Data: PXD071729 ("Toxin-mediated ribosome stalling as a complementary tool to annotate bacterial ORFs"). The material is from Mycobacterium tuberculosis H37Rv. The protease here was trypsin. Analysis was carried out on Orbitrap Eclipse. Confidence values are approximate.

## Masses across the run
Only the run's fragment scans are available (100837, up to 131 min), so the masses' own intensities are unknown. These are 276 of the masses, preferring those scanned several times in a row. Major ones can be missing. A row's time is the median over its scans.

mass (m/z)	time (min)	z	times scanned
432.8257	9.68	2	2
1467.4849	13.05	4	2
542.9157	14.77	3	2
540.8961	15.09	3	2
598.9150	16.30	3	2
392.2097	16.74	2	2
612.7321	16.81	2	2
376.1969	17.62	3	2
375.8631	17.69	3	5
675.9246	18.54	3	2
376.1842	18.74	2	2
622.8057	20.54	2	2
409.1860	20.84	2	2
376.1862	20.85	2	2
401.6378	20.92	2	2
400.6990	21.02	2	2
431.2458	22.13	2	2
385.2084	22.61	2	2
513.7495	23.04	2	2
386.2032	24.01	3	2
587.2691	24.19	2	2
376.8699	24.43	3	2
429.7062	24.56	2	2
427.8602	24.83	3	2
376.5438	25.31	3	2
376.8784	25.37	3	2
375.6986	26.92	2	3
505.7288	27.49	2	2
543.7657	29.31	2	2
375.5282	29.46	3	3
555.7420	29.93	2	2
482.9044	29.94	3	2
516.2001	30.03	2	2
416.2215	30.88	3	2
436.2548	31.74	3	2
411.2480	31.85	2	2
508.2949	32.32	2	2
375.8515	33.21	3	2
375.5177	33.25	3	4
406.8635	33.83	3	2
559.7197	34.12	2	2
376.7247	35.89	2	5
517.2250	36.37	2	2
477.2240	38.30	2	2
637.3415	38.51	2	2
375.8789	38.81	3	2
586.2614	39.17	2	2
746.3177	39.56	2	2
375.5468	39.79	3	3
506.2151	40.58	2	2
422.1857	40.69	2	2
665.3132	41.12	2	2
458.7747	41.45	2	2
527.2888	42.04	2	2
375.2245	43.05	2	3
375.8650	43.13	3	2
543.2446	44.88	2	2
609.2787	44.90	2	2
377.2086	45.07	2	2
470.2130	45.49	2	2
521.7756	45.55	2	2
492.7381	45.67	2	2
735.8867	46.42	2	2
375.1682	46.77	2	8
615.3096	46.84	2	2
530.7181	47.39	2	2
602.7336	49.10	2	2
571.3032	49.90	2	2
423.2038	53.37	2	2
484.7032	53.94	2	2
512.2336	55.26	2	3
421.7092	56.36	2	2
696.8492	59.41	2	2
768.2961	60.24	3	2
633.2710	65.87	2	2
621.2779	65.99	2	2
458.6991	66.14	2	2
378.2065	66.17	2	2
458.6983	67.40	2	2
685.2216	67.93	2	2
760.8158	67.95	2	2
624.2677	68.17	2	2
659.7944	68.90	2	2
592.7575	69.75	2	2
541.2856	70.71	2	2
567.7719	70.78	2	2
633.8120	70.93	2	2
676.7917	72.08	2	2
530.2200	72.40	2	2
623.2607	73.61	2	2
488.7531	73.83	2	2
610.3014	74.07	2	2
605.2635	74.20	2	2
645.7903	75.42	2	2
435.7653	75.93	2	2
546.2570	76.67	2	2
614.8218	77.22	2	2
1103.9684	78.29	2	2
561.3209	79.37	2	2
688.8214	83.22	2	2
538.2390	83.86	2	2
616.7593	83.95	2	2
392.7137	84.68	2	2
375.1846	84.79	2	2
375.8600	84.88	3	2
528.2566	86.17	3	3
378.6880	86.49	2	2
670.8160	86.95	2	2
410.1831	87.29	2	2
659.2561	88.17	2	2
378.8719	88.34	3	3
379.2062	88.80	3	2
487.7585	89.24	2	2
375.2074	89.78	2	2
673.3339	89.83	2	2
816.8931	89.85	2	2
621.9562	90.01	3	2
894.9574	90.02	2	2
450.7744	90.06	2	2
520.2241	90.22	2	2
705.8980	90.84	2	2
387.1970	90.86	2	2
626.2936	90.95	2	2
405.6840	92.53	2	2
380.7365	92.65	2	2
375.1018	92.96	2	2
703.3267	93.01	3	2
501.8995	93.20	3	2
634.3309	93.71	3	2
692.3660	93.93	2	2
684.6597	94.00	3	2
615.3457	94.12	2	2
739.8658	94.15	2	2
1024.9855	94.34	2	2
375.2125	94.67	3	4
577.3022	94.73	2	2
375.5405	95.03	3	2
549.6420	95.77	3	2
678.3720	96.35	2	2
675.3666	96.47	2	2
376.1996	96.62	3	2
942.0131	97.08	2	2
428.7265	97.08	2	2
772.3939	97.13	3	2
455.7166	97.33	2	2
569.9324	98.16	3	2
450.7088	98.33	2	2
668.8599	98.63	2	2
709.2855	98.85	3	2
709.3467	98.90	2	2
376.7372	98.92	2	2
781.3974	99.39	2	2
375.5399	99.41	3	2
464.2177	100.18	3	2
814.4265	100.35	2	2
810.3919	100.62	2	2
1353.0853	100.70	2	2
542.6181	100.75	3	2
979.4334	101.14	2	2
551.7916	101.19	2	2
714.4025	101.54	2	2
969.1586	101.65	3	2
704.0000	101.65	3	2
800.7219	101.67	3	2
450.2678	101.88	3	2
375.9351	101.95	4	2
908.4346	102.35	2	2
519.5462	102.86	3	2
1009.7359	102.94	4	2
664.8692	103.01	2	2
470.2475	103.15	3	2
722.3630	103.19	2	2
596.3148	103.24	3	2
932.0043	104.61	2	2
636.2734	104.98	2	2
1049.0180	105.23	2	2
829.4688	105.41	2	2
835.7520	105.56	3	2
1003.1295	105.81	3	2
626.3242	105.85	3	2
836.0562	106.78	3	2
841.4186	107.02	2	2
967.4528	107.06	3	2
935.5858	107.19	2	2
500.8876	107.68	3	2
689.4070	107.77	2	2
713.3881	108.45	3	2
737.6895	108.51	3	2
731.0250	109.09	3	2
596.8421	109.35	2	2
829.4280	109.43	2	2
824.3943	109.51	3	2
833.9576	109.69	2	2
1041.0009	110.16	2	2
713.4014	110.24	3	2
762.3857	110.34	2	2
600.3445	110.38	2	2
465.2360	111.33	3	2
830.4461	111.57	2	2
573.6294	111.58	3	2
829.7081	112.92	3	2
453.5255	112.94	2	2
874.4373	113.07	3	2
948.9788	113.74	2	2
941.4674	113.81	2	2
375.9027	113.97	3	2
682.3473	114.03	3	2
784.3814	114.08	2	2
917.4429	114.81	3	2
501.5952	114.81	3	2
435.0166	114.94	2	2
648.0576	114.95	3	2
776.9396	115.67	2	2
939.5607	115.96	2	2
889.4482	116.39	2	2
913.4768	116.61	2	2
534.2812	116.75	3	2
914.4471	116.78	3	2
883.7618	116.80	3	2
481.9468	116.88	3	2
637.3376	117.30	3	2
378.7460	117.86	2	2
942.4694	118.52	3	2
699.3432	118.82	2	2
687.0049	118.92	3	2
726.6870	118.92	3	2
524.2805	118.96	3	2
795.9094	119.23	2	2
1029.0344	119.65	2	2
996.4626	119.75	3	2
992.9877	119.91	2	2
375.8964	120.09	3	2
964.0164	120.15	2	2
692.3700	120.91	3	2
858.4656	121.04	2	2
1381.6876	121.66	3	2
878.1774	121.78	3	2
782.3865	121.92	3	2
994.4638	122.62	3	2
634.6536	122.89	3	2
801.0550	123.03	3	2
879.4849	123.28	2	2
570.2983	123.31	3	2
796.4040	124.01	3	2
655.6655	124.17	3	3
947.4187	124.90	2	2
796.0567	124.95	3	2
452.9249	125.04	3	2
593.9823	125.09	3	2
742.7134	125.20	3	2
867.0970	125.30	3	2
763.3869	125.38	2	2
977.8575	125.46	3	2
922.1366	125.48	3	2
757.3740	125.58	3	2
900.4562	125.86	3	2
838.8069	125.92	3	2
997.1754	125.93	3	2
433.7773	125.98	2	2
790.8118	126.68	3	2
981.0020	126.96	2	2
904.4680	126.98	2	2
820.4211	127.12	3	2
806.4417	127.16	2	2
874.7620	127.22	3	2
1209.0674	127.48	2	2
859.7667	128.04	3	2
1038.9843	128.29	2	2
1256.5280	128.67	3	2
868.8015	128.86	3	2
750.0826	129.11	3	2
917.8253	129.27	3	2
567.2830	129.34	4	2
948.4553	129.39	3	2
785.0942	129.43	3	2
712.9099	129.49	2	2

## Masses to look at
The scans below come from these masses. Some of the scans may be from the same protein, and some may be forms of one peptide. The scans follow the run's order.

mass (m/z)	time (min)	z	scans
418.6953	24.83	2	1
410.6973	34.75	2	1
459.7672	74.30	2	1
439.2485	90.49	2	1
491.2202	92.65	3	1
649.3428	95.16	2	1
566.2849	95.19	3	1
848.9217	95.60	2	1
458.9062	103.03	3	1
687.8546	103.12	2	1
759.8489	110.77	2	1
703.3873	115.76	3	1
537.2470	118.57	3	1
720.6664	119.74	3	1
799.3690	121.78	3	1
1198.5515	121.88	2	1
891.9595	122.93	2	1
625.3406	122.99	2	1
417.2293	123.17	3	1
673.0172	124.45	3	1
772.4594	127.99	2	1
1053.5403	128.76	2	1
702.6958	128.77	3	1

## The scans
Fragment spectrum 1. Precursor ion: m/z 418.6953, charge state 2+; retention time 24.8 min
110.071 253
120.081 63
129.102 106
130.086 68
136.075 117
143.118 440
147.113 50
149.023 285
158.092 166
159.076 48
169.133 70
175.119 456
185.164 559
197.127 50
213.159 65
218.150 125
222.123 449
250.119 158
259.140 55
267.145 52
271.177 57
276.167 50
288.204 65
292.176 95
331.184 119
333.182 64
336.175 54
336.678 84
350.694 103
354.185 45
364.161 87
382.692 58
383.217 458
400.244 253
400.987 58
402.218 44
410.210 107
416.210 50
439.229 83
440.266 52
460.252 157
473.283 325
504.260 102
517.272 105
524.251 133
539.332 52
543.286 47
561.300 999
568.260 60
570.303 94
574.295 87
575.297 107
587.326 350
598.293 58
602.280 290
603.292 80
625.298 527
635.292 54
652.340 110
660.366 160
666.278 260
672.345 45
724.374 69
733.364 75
Marked peaks:
* 147.113 = y1 +K
* 218.150 = y2 +A
* 333.182 = y3 +D
* 666.278 = y6 +GEM(ox)
* 129.102 = y1-H2O
* 130.086 = y1-NH3
* 602.280 = y6-CH4SO
* 143.118 = a2
Likeliest peptide: GLGEM(ox)DAK [0.90]
Source protein: DNA gyrase subunit B (gyrB, P9WG45)

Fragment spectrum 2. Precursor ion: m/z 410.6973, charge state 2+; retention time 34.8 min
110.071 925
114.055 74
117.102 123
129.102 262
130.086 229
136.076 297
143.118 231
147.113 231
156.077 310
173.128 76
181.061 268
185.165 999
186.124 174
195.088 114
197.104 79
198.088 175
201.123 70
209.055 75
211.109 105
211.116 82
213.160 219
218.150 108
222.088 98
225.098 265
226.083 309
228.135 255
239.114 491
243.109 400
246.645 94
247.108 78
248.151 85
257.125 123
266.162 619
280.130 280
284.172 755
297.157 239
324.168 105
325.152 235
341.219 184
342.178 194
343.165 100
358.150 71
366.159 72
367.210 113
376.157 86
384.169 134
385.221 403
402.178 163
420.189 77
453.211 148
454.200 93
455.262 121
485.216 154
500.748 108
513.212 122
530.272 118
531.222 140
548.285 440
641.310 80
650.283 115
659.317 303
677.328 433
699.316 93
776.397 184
Against scan 1, the neutral mass is about 16.00 Da lighter. Recurring here: that scan's y1 and y2. Moved by the same mass: that scan's y6 to 650.283.
Marked peaks:
* 147.113 = y1 +K
* 218.150 = y2 +A
* 650.283 = y6
* 228.135 = b3 +GLG
* 129.102 = y1-H2O
* 130.086 = y1-NH3
* 201.123 = y2-NH3
* 143.118 = a2
* 402.178 = precursor-NH3++
Likeliest peptide: GLGEMDAK [0.90]
Source protein: DNA gyrase subunit B (gyrB, P9WG45)
Another precursor seems to contribute: LVQNVEYTHK (3+, m/z 410.89): b2 213.160, y2 284.172, b3 341.219, y3 385.221, b4 455.262, y4 548.285, y5 677.328, y6 776.397

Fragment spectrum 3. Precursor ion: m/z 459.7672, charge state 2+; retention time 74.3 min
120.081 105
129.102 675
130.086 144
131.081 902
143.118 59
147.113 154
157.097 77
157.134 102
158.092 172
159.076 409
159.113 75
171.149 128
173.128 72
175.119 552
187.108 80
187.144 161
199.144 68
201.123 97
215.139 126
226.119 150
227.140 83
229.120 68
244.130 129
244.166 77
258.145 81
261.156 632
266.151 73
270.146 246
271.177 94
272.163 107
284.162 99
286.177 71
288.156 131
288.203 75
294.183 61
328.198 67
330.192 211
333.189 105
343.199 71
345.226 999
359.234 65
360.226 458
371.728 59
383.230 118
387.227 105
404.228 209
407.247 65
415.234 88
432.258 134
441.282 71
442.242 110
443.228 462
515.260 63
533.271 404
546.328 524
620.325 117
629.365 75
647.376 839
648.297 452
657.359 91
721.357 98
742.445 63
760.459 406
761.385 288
Marked peaks:
* 147.113 = y1 +K
* 261.156 = y2 +N
* 360.226 = y3 +V
* 546.328 = y5 +SV
* 647.376 = y6 +T
* 760.459 = y7 +L
* 159.076 = b2 +SA
* 272.163 = b3 +L
* 129.102 = y1-H2O
* 130.086 = y1-NH3
* 244.130 = y2-NH3
* 343.199 = y3-NH3
* 441.282 = y4-H2O
* 629.365 = y6-H2O
* 742.445 = y7-H2O
* 371.728 = y7-H2O++
* 407.247 = y8-H2O++
* 131.081 = a2
* 244.166 = a3
* 270.146 = TSV-H2O internal
* 286.177 = ALT internal
* 288.156 = TSV internal
* 387.227 = TSVV internal
Likeliest peptide: SALTSVVNK [0.99]
Source protein: DNA gyrase subunit B (gyrB, P9WG45)
Another precursor seems to contribute: GVLDEATGR (2+, m/z 459.24): b2 157.097, y1 175.119, y3 333.189, y4 404.228, y5 533.271, y6 648.297, y7 761.385

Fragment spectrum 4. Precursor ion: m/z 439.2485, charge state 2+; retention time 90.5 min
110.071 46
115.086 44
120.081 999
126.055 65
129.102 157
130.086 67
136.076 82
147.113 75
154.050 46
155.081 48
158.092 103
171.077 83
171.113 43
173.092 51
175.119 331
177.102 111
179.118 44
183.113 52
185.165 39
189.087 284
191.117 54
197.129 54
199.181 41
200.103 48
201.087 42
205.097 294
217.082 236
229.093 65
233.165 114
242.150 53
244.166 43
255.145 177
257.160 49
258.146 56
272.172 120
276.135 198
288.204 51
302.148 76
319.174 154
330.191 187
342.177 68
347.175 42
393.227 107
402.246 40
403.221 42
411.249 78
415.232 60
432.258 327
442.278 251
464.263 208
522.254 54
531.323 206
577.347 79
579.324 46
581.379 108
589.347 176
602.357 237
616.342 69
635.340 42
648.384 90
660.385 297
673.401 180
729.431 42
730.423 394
Marked peaks:
* 175.119 = y1 +R
* 319.174 = y3 +GS
* 432.258 = y4 +L
* 531.323 = y5 +V
* 602.357 = y6 +A
* 673.401 = y7 +A
* 730.423 = y8 +G
* 205.097 = b2 +FG
* 276.135 = b3 +A
* 347.175 = b4 +A
* 616.342 = b7 +VLG
* 158.092 = y1-NH3
* 302.148 = y3-NH3
* 415.232 = y4-NH3
* 257.160 = y5-H2O++
* 177.102 = a2
* 171.113 = AV internal
* 200.103 = GAA internal
* 242.150 = AAV internal
* 258.146 = LGS internal
* 120.081 = imm(F)
Likeliest peptide: FGAAVLGSR [0.99]
Source protein: Trehalose-6-phosphate synthase (otsA, P9WN11)

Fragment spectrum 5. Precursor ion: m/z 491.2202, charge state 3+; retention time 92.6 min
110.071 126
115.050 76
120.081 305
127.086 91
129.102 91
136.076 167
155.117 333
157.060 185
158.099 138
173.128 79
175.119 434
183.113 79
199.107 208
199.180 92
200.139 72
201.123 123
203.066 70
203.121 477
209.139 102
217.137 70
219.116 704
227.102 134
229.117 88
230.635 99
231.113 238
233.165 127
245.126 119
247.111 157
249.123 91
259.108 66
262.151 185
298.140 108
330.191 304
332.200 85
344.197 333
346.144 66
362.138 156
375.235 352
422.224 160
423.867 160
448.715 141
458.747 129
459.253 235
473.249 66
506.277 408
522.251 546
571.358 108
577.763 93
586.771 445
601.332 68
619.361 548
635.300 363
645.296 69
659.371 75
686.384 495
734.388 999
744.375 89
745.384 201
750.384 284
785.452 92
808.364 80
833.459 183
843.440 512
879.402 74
Marked peaks:
* 175.119 = y1 +R
* 230.635 = y3++ +RE
* 448.715 = y7++
* 522.251 = y8++ +F
* 586.771 = y9++ +E
* 635.300 = y10++ +P
* 423.867 = y10+++
* 203.066 = b2 +SD
* 645.296 = y5-NH3
* 808.364 = y6-NH3
* 879.402 = y7-NH3
* 577.763 = y9-H2O++
* 120.081 = imm(F)
* 136.076 = imm(Y)
Likeliest peptide: SDPEFAYSDRER [0.99]
Source protein: DNA gyrase subunit B (gyrB, P9WG45)
Another precursor seems to contribute: M(ox)VDLMISR (2+, m/z 490.75): b2 247.111, y2 262.151, b3 362.138, y3 375.235, y4 506.277, y5 619.361, y6 734.388, y7 833.459

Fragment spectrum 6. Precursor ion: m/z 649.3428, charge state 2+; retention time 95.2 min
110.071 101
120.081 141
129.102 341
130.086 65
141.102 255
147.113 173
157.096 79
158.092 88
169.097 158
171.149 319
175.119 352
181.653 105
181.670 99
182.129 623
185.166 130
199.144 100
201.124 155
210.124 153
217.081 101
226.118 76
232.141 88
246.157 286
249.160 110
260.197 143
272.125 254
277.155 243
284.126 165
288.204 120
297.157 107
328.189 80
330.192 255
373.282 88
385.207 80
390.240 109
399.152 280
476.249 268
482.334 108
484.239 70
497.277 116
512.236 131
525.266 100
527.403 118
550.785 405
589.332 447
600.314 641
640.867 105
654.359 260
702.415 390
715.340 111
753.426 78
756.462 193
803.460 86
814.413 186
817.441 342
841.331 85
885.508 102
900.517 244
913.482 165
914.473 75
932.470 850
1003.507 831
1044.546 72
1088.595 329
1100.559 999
Marked peaks:
* 175.119 = y1 +R
* 600.314 = y6
* 715.340 = y7 +D
* 814.413 = y8 +V
* 913.482 = y9 +V
* 157.096 = b2 +GV
* 272.125 = b3 +D
* 385.207 = b4 +I
* 158.092 = y1-NH3
* 129.102 = a2
Likeliest peptide: GVDIVVDPVGGDR [0.99]
Source protein: Probable NADPH quinone oxidoreductase FadB4 (NADPH:quinone reductase) (Zeta-crystallin) (fadB4, P95185)
Another precursor seems to contribute: VVPADDLLTEAR (2+, m/z 649.85): b2 199.144, y2 246.157, y4 476.249, y5 589.332, y6 702.415, y7 817.441, y8 932.470, y9 1003.507, y10 1100.559

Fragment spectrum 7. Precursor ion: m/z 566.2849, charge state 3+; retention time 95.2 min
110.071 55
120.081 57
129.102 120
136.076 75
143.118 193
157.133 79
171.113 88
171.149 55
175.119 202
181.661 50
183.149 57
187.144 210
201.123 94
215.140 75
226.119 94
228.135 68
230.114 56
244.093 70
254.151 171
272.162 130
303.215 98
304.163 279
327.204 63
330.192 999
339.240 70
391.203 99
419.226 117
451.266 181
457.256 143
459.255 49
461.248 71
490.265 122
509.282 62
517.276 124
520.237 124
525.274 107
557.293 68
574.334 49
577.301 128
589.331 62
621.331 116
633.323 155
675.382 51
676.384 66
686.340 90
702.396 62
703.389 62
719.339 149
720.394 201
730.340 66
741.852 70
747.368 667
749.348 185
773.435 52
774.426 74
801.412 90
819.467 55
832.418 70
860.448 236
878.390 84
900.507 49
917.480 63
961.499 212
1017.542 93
Marked peaks:
* 419.226 = y5
* 490.265 = y6 +A
* 577.301 = y7 +S
* 749.348 = y9 +GD
* 878.390 = y10 +E
* 621.331 = b5
* 720.394 = b6 +V
* 819.467 = b7 +V
* 129.102 = y1-H2O
* 201.123 = y2-NH3
* 702.396 = b6-H2O
* 136.076 = imm(Y)
Likeliest peptide: KSELYVVEGDSAGGSAK [0.90]
Source protein: DNA gyrase subunit B (gyrB, P9WG45)

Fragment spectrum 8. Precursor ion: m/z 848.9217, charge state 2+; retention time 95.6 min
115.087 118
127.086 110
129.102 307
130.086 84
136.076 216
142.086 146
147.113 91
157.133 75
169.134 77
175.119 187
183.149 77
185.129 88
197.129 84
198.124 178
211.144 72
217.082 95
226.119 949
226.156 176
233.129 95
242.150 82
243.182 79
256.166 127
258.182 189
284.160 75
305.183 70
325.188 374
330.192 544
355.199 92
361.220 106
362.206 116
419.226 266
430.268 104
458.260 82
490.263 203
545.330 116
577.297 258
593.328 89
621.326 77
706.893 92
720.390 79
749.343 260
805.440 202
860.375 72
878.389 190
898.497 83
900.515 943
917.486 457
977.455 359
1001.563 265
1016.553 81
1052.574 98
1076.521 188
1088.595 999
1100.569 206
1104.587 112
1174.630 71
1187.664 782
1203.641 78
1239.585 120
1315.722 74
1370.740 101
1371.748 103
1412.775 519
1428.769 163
The same neutral mass as scan 7, in a different charge state and at about the same time. Recurring here: scan 7's b5, b6, y5, y6, y7, y9 and y10.
Marked peaks:
* 147.113 = y1 +K
* 305.183 = y3 +SA
* 362.206 = y4 +G
* 419.226 = y5 +G
* 490.263 = y6 +A
* 577.297 = y7 +S
* 749.343 = y9 +GD
* 878.389 = y10 +E
* 977.455 = y11 +V
* 1076.521 = y12 +V
* 1239.585 = y13 +Y
* 458.260 = b4
* 621.326 = b5 +Y
* 720.390 = b6 +V
* 129.102 = y1-H2O
* 130.086 = y1-NH3
* 860.375 = y10-H2O
* 198.124 = b2-H2O
* 430.268 = a4
* 593.328 = a5
* 136.076 = imm(Y)
Likeliest peptide: KSELYVVEGDSAGGSAK [0.99]
Source protein: DNA gyrase subunit B (gyrB, P9WG45)

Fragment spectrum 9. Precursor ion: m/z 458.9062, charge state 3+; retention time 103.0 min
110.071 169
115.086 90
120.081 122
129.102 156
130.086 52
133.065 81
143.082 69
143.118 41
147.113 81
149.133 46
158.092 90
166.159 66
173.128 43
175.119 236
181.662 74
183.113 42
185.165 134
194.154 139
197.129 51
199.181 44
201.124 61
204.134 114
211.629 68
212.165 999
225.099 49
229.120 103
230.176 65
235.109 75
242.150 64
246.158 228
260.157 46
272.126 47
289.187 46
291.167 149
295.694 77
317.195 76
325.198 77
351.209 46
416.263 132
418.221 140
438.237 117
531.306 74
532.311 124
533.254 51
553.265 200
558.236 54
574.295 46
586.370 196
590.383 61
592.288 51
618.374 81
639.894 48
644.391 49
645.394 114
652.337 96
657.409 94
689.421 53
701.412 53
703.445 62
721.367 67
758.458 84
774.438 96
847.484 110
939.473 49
Marked peaks:
* 147.113 = y1 +K
* 204.134 = y2 +G
* 291.167 = y3 +S
* 438.237 = y4 +F
* 553.265 = y5 +D
* 652.337 = y6 +V
* 939.473 = y9 +SSI
* 129.102 = y1-H2O
* 130.086 = y1-NH3
* 418.221 = b4-H2O
* 592.288 = b6-H2O
* 158.092 = a2
* 110.071 = imm(H)
* 120.081 = imm(F)
Likeliest peptide: NAIHSSIVDFSGK [0.99]
Source protein: DNA gyrase subunit B (gyrB, P9WG45)

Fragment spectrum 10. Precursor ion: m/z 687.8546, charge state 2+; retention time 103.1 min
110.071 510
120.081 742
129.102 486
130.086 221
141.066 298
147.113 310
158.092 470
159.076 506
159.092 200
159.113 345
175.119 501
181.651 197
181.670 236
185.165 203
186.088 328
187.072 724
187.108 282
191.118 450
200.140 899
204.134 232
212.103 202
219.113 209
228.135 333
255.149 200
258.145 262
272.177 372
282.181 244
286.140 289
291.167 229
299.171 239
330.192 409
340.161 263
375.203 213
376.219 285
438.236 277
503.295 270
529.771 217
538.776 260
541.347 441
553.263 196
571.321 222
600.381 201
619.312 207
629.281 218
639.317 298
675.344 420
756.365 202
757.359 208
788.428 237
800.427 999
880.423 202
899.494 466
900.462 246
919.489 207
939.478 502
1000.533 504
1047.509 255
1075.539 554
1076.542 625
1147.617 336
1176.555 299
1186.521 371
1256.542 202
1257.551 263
Same neutral mass as scan 9, at another charge and at about the same time. Shared peaks include scan 9's y1, y2, y3, y4, y5 and y9.
Marked peaks:
* 147.113 = y1 +K
* 204.134 = y2 +G
* 291.167 = y3 +S
* 438.236 = y4 +F
* 553.263 = y5 +D
* 939.478 = y9
* 1076.542 = y10 +H
* 538.776 = y10++
* 186.088 = b2 +NA
* 299.171 = b3 +I
* 129.102 = y1-H2O
* 130.086 = y1-NH3
* 187.108 = y2-NH3
* 529.771 = y10-H2O++
* 158.092 = a2
* 110.071 = imm(H)
* 120.081 = imm(F)
Likeliest peptide: NAIHSSIVDFSGK [0.99]
Source protein: DNA gyrase subunit B (gyrB, P9WG45)
Another precursor seems to contribute: NLFTVGATPEVAR (2+, m/z 687.87): y1 175.119, b2 228.135, b3 375.203, y5 571.321, y8 800.427, y9 899.494, y11 1147.617

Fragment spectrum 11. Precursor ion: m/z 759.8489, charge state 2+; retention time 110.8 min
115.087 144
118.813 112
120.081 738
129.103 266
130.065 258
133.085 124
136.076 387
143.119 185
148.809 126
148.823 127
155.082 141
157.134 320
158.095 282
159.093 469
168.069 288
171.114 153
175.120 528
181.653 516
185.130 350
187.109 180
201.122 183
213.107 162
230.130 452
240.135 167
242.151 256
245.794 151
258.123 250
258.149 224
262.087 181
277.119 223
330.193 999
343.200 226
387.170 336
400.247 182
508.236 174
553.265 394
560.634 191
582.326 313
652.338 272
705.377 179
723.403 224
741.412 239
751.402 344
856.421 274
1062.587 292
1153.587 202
Marked peaks:
* 553.265 = y4
* 652.338 = y5 +V
* 856.421 = y7 +GF
* 258.123 = b2 +WA
* 387.170 = b3 +E
* 129.103 = y1-H2O
* 258.149 = y2-NH3
* 230.130 = a2
* 120.081 = imm(F)
* 136.076 = imm(Y)
* 159.093 = imm(W)
Likeliest peptide: WAEFEGFVYDQK [0.90]
Source protein: Putative glutamate--cysteine ligase 2 (Rv0433, P9WPK9)

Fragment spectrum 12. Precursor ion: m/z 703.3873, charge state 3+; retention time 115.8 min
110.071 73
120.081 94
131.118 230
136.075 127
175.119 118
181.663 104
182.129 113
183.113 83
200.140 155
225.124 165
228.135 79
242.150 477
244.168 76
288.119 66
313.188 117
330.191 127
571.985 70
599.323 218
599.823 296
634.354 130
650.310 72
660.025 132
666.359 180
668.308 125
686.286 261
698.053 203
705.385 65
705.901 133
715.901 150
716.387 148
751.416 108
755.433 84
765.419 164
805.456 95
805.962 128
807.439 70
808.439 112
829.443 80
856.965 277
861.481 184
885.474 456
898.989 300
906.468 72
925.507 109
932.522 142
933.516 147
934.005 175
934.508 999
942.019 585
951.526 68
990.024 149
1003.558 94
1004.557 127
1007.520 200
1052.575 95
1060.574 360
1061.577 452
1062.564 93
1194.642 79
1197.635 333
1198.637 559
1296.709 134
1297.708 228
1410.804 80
Marked peaks:
* 175.119 = y1 +R
* 634.354 = y6
* 861.481 = y9 +GGI
* 932.522 = y10 +A
* 1003.558 = y11 +A
* 1060.574 = y12 +G
* 1197.635 = y13 +H
* 599.323 = y13++
* 1296.709 = y14 +V
* 805.456 = y17++ +TVL
* 934.005 = y20++ +AGE
* 242.150 = b2 +LQ
* 313.188 = b3 +A
* 225.124 = b2-NH3
* 228.135 = GGI internal
* 288.119 = GET internal
* 110.071 = imm(H)
* 599.823 = y13++ iso1
* 805.962 = y17++ iso1
* 1061.577 = y12 iso1
Likeliest peptide: LQAGETVLVHGAAGGIGTSTLR [0.99]
Source protein: Probable NADPH quinone oxidoreductase FadB4 (NADPH:quinone reductase) (Zeta-crystallin) (fadB4, P95185)

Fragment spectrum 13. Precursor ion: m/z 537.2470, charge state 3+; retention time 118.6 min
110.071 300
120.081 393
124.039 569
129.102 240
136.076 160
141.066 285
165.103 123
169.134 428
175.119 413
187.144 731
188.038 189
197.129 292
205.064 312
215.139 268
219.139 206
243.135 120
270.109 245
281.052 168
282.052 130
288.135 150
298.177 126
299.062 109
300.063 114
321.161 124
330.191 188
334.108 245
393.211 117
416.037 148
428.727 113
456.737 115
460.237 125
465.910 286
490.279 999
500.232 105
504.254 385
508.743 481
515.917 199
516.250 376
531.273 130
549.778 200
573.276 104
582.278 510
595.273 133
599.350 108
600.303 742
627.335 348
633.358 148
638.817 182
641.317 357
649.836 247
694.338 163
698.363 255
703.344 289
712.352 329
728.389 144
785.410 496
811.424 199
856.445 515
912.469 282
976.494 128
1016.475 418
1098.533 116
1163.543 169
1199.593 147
Marked peaks:
* 175.119 = y1 +R
* 490.279 = y4 +PFA
* 627.335 = y5 +H
* 728.389 = y6 +T
* 785.410 = y7 +G
* 393.211 = y7++
* 856.445 = y8 +A
* 428.727 = y8++
* 1016.475 = y9 +C(cam)
* 508.743 = y9++
* 1163.543 = y10 +F
* 582.278 = y10++
* 638.817 = y11++ +L
* 703.344 = y12++ +E
* 205.064 = b2 +GM(ox)
* 334.108 = b3 +E
* 500.232 = y9-NH3++
* 573.276 = y10-H2O++
* 694.338 = y12-H2O++
* 141.066 = b2-CH4SO
* 270.109 = b3-CH4SO
* 515.917 = precursor-CH4SO+++
* 215.139 = EL-CO internal
* 243.135 = EL internal
* 110.071 = imm(H)
* 120.081 = imm(F)
Likeliest peptide: GM(ox)ELFC(cam)AGTHPFAR [0.99]
Source protein: Putative glutamate--cysteine ligase 2 (Rv0433, P9WPK9)

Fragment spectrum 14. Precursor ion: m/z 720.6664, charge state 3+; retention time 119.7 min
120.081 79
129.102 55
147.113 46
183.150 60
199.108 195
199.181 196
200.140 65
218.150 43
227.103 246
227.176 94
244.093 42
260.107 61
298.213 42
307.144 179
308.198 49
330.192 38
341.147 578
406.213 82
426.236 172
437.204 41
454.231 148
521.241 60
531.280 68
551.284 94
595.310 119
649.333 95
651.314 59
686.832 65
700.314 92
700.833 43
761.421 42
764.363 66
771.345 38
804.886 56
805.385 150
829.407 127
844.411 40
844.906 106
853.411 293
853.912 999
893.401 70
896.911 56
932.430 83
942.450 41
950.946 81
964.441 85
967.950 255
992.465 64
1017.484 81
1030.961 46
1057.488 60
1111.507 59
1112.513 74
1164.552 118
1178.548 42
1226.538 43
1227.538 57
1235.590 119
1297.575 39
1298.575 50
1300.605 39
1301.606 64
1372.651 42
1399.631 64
Marked peaks:
* 147.113 = y1 +K
* 218.150 = y2 +A
* 531.280 = y5 +PTD
* 992.465 = y9
* 1178.548 = y10 +W
* 829.407 = y14++
* 950.946 = y16++ +NE
* 1030.961 = y17++ +C(cam)
* 260.107 = b2 +VC(cam)
* 129.102 = y1-H2O
* 200.140 = y2-H2O
* 1399.631 = y12-NH3
* 700.314 = y12-NH3++
* 964.441 = b8-H2O
* 1297.575 = b10-H2O
* 1298.575 = b10-NH3
* 120.081 = imm(F)
Likeliest peptide: VC(cam)NEQLTHWFEANPTDAK [0.90]
Source protein: DNA gyrase subunit B (gyrB, P9WG45)
Another precursor seems to contribute: LLAAGEAYHAFSTPEEVEAR (3+, m/z 721.02): b2 227.176, b3 298.213, y9 1017.484, y10 1164.552, y11 1235.590, y12 1372.651

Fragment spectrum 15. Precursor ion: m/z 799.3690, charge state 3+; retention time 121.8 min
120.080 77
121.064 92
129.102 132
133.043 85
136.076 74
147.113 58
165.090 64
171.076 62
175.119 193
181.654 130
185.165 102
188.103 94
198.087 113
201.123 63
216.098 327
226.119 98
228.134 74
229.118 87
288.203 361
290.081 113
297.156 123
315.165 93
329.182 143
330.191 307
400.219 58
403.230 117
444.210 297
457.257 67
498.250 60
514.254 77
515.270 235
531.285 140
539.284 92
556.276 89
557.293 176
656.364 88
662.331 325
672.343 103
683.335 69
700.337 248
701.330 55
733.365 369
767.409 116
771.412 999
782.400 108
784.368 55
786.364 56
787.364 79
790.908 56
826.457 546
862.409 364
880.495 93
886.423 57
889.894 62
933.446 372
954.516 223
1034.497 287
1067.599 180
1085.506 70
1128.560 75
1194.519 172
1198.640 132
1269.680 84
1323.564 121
Marked peaks:
* 175.119 = y1 +R
* 288.203 = y2 +L
* 403.230 = y3 +D
* 531.285 = y4 +Q
* 662.331 = y5 +M
* 733.365 = y6 +A
* 862.409 = y7 +E
* 933.446 = y8 +A
* 1034.497 = y9 +T
* 1194.519 = y10 +C(cam)
* 1323.564 = y11 +E
* 216.098 = b2 +NT
* 315.165 = b3 +V
* 444.210 = b4 +E
* 557.293 = b5 +I
* 656.364 = b6 +V
* 198.087 = b2-H2O
* 297.156 = b3-H2O
* 539.284 = b5-H2O
* 782.400 = b8-H2O
* 188.103 = a2
* 201.123 = TV internal
* 229.118 = VE internal
* 290.081 = C(cam)E internal
* 133.043 = imm(C(cam))
Likeliest peptide: NTVEIVSGIC(cam)EC(cam)TAEAMQDLR [0.99]
Source protein: Putative glutamate--cysteine ligase 2 (Rv0433, P9WPK9)
Another precursor seems to contribute: TNLAMLQPTIPGWR (2+, m/z 799.43): b3 329.182, b4 400.219, y4 515.270, y7 826.457, y8 954.516, y9 1067.599, y10 1198.640, y11 1269.680

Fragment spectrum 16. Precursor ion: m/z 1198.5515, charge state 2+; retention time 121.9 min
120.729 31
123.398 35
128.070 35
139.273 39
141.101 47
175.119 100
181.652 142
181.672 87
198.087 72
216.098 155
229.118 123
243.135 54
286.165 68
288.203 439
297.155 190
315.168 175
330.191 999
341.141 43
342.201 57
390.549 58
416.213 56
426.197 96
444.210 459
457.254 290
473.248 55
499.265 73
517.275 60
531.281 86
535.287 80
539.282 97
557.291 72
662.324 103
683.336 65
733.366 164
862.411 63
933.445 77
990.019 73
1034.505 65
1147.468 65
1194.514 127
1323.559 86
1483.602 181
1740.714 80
Same neutral mass as scan 15, in a different charge state and at about the same time. Recurring here: that scan's y4, y5, y6, y7, y8, y9, y10 and y11.
Marked peaks:
* 175.119 = y1 +R
* 288.203 = y2 +L
* 531.281 = y4 +QD
* 662.324 = y5 +M
* 733.366 = y6 +A
* 862.411 = y7 +E
* 933.445 = y8 +A
* 1034.505 = y9 +T
* 1194.514 = y10 +C(cam)
* 1323.559 = y11 +E
* 1483.602 = y12 +C(cam)
* 1740.714 = y15 +SGI
* 216.098 = b2 +NT
* 315.168 = b3 +V
* 444.210 = b4 +E
* 557.291 = b5 +I
* 198.087 = b2-H2O
* 297.155 = b3-H2O
* 426.197 = b4-H2O
* 539.282 = b5-H2O
* 416.213 = a4
* 229.118 = VE internal
* 243.135 = EI internal
* 342.201 = VEI internal
Likeliest peptide: NTVEIVSGIC(cam)EC(cam)TAEAMQDLR [0.99]
Source protein: Putative glutamate--cysteine ligase 2 (Rv0433, P9WPK9)

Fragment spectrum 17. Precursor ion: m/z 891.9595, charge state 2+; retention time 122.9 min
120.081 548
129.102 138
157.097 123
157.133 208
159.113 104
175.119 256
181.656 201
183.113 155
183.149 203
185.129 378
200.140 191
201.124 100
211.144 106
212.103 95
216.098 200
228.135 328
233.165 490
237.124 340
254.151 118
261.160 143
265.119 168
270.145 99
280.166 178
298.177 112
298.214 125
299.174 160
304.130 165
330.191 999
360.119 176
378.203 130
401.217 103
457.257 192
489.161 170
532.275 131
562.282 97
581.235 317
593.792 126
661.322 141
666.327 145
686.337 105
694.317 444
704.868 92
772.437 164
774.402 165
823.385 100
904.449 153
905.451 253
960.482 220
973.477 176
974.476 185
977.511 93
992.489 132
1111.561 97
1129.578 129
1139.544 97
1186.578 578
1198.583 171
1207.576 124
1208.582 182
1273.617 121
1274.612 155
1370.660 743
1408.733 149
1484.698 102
Marked peaks:
* 175.119 = y1 +R
* 532.275 = y4 +ELD
* 661.322 = y5 +E
* 774.402 = y6 +I
* 960.482 = y7 +W
* 1186.578 = y9 +PE
* 593.792 = y9++
* 1273.617 = y10 +S
* 1370.660 = y11 +P
* 1484.698 = y12 +N
* 185.129 = b2 +IA
* 298.214 = b3 +L
* 157.133 = a2
* 299.174 = ALN internal
* 1274.612 = y10 iso1
Likeliest peptide: IALNPSPEWIEELDR with an M+1 precursor [0.90]
Source protein: Conserved protein (Rv1194c, O05296)

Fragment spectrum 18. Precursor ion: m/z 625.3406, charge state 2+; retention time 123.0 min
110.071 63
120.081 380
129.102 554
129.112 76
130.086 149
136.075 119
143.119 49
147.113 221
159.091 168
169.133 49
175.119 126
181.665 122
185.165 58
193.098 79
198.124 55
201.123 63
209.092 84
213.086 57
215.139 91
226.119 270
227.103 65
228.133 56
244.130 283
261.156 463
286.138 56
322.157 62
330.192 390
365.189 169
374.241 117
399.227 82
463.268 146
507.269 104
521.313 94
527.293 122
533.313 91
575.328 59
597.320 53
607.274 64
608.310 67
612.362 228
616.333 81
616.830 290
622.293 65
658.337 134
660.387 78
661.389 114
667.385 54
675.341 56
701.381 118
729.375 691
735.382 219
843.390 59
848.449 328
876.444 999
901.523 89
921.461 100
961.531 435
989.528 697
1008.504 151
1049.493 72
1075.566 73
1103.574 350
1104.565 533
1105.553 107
Marked peaks:
* 147.113 = y1 +K
* 261.156 = y2 +N
* 374.241 = y3 +L
* 521.313 = y4 +F
* 527.293 = b4
* 658.337 = b5 +M
* 729.375 = b6 +A
* 365.189 = b6++
* 876.444 = b7 +F
* 989.528 = b8 +L
* 1103.574 = b9 +N
* 129.102 = y1-H2O
* 130.086 = y1-NH3
* 244.130 = y2-NH3
* 575.328 = y5-NH3
* 1075.566 = y9-H2O
* 129.112 = a1
* 701.381 = a6
* 848.449 = a7
* 961.531 = a8
* 616.333 = precursor-H2O++
* 616.830 = precursor-NH3++
* 120.081 = imm(F)
Likeliest peptide: RLQEMAFLNK [0.99]
Source protein: DNA gyrase subunit B (gyrB, P9WG45)
Another precursor seems to contribute: ELSWLDFNAR (2+, m/z 625.81): y1 175.119, y4 507.269, y5 622.293, y6 735.382, y7 921.461

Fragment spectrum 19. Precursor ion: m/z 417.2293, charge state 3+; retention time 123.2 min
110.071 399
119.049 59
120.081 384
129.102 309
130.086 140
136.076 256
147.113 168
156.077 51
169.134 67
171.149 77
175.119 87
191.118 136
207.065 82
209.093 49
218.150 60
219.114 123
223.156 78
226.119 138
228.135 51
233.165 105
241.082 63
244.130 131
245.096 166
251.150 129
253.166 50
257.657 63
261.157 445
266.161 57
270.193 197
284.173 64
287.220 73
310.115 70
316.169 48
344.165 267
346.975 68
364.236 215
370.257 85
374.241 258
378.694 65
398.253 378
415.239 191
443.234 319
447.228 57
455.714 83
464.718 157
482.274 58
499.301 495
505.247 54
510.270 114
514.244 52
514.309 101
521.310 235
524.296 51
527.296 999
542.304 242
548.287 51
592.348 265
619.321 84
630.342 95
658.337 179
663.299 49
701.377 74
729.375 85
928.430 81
Same neutral mass as scan 18, in a different charge state and at about the same time. Shared peaks include scan 18's b4, b5, b6, y1, y2, y3 and y4.
Marked peaks:
* 147.113 = y1 +K
* 261.157 = y2 +N
* 374.241 = y3 +L
* 521.310 = y4 +F
* 592.348 = y5 +A
* 270.193 = b2 +RL
* 398.253 = b3 +Q
* 527.296 = b4 +E
* 658.337 = b5 +M
* 729.375 = b6 +A
* 129.102 = y1-H2O
* 130.086 = y1-NH3
* 244.130 = y2-NH3
* 253.166 = b2-NH3
* 191.118 = b3-NH3++
* 510.270 = b4-NH3
* 370.257 = a3
* 499.301 = a4
* 630.342 = a5
* 701.377 = a6
* 219.114 = AF internal
* 228.135 = LN internal
* 120.081 = imm(F)
Likeliest peptide: RLQEMAFLNK [0.99]
Source protein: DNA gyrase subunit B (gyrB, P9WG45)
Another precursor seems to contribute: VPM(ox)VVVVGDHATYHK (4+, m/z 417.72): y2 284.173, b3 344.165, b4 443.234, b5 542.304, y4 548.287, y5 619.321, y8 928.430

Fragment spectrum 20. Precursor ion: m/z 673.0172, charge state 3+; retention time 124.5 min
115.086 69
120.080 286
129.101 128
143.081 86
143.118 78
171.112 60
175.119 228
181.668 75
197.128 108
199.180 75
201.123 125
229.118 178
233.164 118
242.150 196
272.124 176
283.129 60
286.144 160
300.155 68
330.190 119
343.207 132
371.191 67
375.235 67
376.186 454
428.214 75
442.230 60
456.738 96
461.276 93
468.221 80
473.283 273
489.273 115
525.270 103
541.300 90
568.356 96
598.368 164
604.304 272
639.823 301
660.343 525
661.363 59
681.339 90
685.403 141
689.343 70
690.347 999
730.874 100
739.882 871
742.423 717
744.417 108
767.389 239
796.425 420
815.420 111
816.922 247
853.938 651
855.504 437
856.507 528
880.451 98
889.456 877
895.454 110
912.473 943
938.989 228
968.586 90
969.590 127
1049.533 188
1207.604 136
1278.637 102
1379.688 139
Marked peaks:
* 175.119 = y1 +R
* 375.235 = y3 +SL
* 660.343 = y12++
* 767.389 = y14++ +VD
* 816.922 = y15++ +V
* 272.124 = b3 +GVD
* 129.101 = a2
* 120.080 = imm(F)
Likeliest peptide: GVDIVVDPVGGDRFTDSLR [0.90]
Source protein: Probable NADPH quinone oxidoreductase FadB4 (NADPH:quinone reductase) (Zeta-crystallin) (fadB4, P95185)
Another precursor seems to contribute: AAVADLVTAGTHPSC(cam)PKPAR (3+, m/z 673.69): b2 143.081, b3 242.150, y3 343.207, b5 428.214, b6 541.300, y5 568.356, y7 815.420, y8 912.473, y9 1049.533, y11 1207.604, y12 1278.637, y13 1379.688

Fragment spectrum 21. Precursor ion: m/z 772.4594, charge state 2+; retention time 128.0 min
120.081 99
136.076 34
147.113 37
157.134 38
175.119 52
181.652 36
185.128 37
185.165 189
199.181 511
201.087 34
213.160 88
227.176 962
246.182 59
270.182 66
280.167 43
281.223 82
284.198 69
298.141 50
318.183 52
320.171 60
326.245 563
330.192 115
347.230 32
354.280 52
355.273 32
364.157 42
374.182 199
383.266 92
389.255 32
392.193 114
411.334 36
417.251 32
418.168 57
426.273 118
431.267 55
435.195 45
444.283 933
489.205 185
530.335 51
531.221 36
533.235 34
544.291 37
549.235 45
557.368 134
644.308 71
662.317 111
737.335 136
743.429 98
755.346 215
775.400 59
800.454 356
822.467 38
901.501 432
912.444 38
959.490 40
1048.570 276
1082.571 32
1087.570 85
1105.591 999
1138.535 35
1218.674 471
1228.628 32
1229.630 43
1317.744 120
Marked peaks:
* 147.113 = y1 +K
* 246.182 = y2 +V
* 347.230 = y3 +T
* 444.283 = y4 +P
* 557.368 = y5 +I
* 743.429 = y7 +GE
* 800.454 = y8 +G
* 901.501 = y9 +T
* 1048.570 = y10 +F
* 1105.591 = y11 +G
* 1218.674 = y12 +I
* 1317.744 = y13 +V
* 227.176 = b2 +LL
* 326.245 = b3 +V
* 426.273 = y4-H2O
* 544.291 = y11-H2O++
* 199.181 = a2
* 185.165 = LV-CO internal
* 213.160 = LV internal
* 270.182 = VIG internal
* 318.183 = IGF internal
* 383.266 = LVIG internal
* 417.251 = VIGF internal
* 120.081 = imm(F)
Likeliest peptide: LLVIGFTGGEIPTVK [0.99]
Source protein: Probable NADPH quinone oxidoreductase FadB4 (NADPH:quinone reductase) (Zeta-crystallin) (fadB4, P95185)

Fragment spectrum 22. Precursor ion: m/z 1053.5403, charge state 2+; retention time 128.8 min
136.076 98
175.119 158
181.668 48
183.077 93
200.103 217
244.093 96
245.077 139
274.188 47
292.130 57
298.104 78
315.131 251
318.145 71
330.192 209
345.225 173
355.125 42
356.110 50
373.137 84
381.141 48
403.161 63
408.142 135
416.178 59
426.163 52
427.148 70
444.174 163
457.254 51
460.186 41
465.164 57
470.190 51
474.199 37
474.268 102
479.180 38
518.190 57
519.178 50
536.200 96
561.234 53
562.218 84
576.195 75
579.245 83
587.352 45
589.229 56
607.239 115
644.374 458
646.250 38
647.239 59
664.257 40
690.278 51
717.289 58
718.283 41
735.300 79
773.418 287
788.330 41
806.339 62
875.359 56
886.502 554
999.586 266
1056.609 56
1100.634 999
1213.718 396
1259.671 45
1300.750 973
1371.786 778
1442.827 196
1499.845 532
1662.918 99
Marked peaks:
* 175.119 = y1 +R
* 274.188 = y2 +V
* 345.225 = y3 +A
* 474.268 = y4 +E
* 587.352 = y5 +L
* 644.374 = y6 +G
* 773.418 = y7 +E
* 886.502 = y8 +L
* 999.586 = y9 +I
* 1100.634 = y10 +T
* 1213.718 = y11 +I
* 1300.750 = y12 +S
* 1371.786 = y13 +A
* 1442.827 = y14 +A
* 1499.845 = y15 +G
* 1662.918 = y16 +Y
* 200.103 = b2 +AQ
* 315.131 = b3 +D
* 444.174 = b4 +E
* 607.239 = b5 +Y
* 664.257 = b6 +G
* 735.300 = b7 +A
* 806.339 = b8 +A
* 183.077 = b2-NH3
* 298.104 = b3-NH3
* 426.163 = b4-H2O
* 427.148 = b4-NH3
* 589.229 = b5-H2O
* 646.250 = b6-H2O
* 717.289 = b7-H2O
* 788.330 = b8-H2O
* 875.359 = b9-H2O
* 416.178 = a4
* 579.245 = a5
* 244.093 = QD internal
* 245.077 = DE internal
* 292.130 = YGA internal
* 355.125 = QDE-H2O internal
* 373.137 = QDE internal
* 408.142 = DEY internal
* 465.164 = DEYG internal
* 536.200 = QDEY internal
* 136.076 = imm(Y)
Likeliest peptide: AQDEYGAASITILEGLEAVR [0.99]
Source protein: DNA gyrase subunit B (gyrB, P9WG45)

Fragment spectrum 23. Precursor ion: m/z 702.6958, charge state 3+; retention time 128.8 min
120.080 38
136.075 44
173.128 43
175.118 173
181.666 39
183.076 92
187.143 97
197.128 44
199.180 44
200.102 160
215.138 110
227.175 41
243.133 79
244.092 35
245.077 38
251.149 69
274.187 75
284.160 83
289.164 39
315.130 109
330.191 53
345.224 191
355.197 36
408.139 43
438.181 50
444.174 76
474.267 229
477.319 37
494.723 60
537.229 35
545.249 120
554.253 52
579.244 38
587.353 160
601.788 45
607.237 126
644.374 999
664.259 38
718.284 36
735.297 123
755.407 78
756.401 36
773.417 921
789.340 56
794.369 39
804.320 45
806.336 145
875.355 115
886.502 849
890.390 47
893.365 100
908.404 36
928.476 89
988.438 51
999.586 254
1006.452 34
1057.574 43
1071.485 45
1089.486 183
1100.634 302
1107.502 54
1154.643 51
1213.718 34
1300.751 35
Same neutral mass as scan 22, in a different charge state and at about the same time. The peaks in common include that scan's y5, y6, y7, y8, y9, y10, y11 and y12.
Marked peaks:
* 175.118 = y1 +R
* 274.187 = y2 +V
* 345.224 = y3 +A
* 474.267 = y4 +E
* 587.353 = y5 +L
* 644.374 = y6 +G
* 773.417 = y7 +E
* 886.502 = y8 +L
* 999.586 = y9 +I
* 1100.634 = y10 +T
* 1213.718 = y11 +I
* 1300.751 = y12 +S
* 200.102 = b2 +AQ
* 315.130 = b3 +D
* 444.174 = b4 +E
* 607.237 = b5 +Y
* 664.259 = b6 +G
* 735.297 = b7 +A
* 806.336 = b8 +A
* 893.365 = b9 +S
* 1006.452 = b10 +I
* 1107.502 = b11 +T
* 755.407 = y7-H2O
* 183.076 = b2-NH3
* 875.355 = b9-H2O
* 988.438 = b10-H2O
* 1089.486 = b11-H2O
* 579.244 = a5
* 187.143 = IT-CO internal
* 197.128 = IT-H2O internal
* 199.180 = IL-CO internal
* 215.138 = IT internal
* 227.175 = IL internal
* 243.133 = LE internal
* 244.092 = QD internal
* 245.077 = DE internal
* 408.139 = DEY internal
* 136.075 = imm(Y)
Likeliest peptide: AQDEYGAASITILEGLEAVR [0.99]
Source protein: DNA gyrase subunit B (gyrB, P9WG45)

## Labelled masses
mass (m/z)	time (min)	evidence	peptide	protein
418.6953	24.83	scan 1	GLGEM(ox)DAK	gyrB
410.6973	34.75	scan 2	GLGEMDAK	gyrB
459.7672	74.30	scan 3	SALTSVVNK	gyrB
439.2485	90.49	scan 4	FGAAVLGSR	otsA
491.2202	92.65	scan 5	SDPEFAYSDRER	gyrB
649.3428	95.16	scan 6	GVDIVVDPVGGDR	fadB4
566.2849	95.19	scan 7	KSELYVVEGDSAGGSAK	gyrB
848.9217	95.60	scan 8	KSELYVVEGDSAGGSAK	gyrB
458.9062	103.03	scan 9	NAIHSSIVDFSGK	gyrB
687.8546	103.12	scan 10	NAIHSSIVDFSGK	gyrB
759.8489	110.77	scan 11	WAEFEGFVYDQK	Rv0433
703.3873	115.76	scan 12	LQAGETVLVHGAAGGIGTSTLR	fadB4
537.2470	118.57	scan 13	GM(ox)ELFC(cam)AGTHPFAR	Rv0433
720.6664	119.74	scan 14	VC(cam)NEQLTHWFEANPTDAK	gyrB
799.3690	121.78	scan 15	NTVEIVSGIC(cam)EC(cam)TAEAMQDLR	Rv0433
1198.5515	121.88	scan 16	NTVEIVSGIC(cam)EC(cam)TAEAMQDLR	Rv0433
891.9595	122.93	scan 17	IALNPSPEWIEELDR with an M+1 precursor	Conserved protein (O05296)
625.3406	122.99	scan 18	RLQEMAFLNK	gyrB
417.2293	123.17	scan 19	RLQEMAFLNK	gyrB
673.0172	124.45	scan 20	GVDIVVDPVGGDRFTDSLR	fadB4
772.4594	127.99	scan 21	LLVIGFTGGEIPTVK	fadB4
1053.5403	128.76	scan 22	AQDEYGAASITILEGLEAVR	gyrB
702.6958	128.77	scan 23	AQDEYGAASITILEGLEAVR	gyrB

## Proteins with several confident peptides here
- Scans 1, 2, 3, 5, 7, 8, 9, 10, 14, 18, 19, 22 and 23: 8 peptides of DNA gyrase subunit B (gyrB, P9WG45). These scans cover residues 8-27, 193-202, 269-281, 322-330, 387-404, 452-468, 576-587 and 612-619 of its 675 residues.
- Scans 6, 12, 20 and 21: 4 peptides of Probable NADPH quinone oxidoreductase FadB4 (NADPH:quinone reductase) (Zeta-crystallin) (fadB4, P95185). These scans cover residues 135-156, 205-223 and 231-245 of its 323 residues.
- Scans 11, 13, 15 and 16: 3 peptides of Putative glutamate--cysteine ligase 2 (Rv0433, P9WPK9). These scans cover residues 60-80, 94-107 and 204-215 of its 376 residues.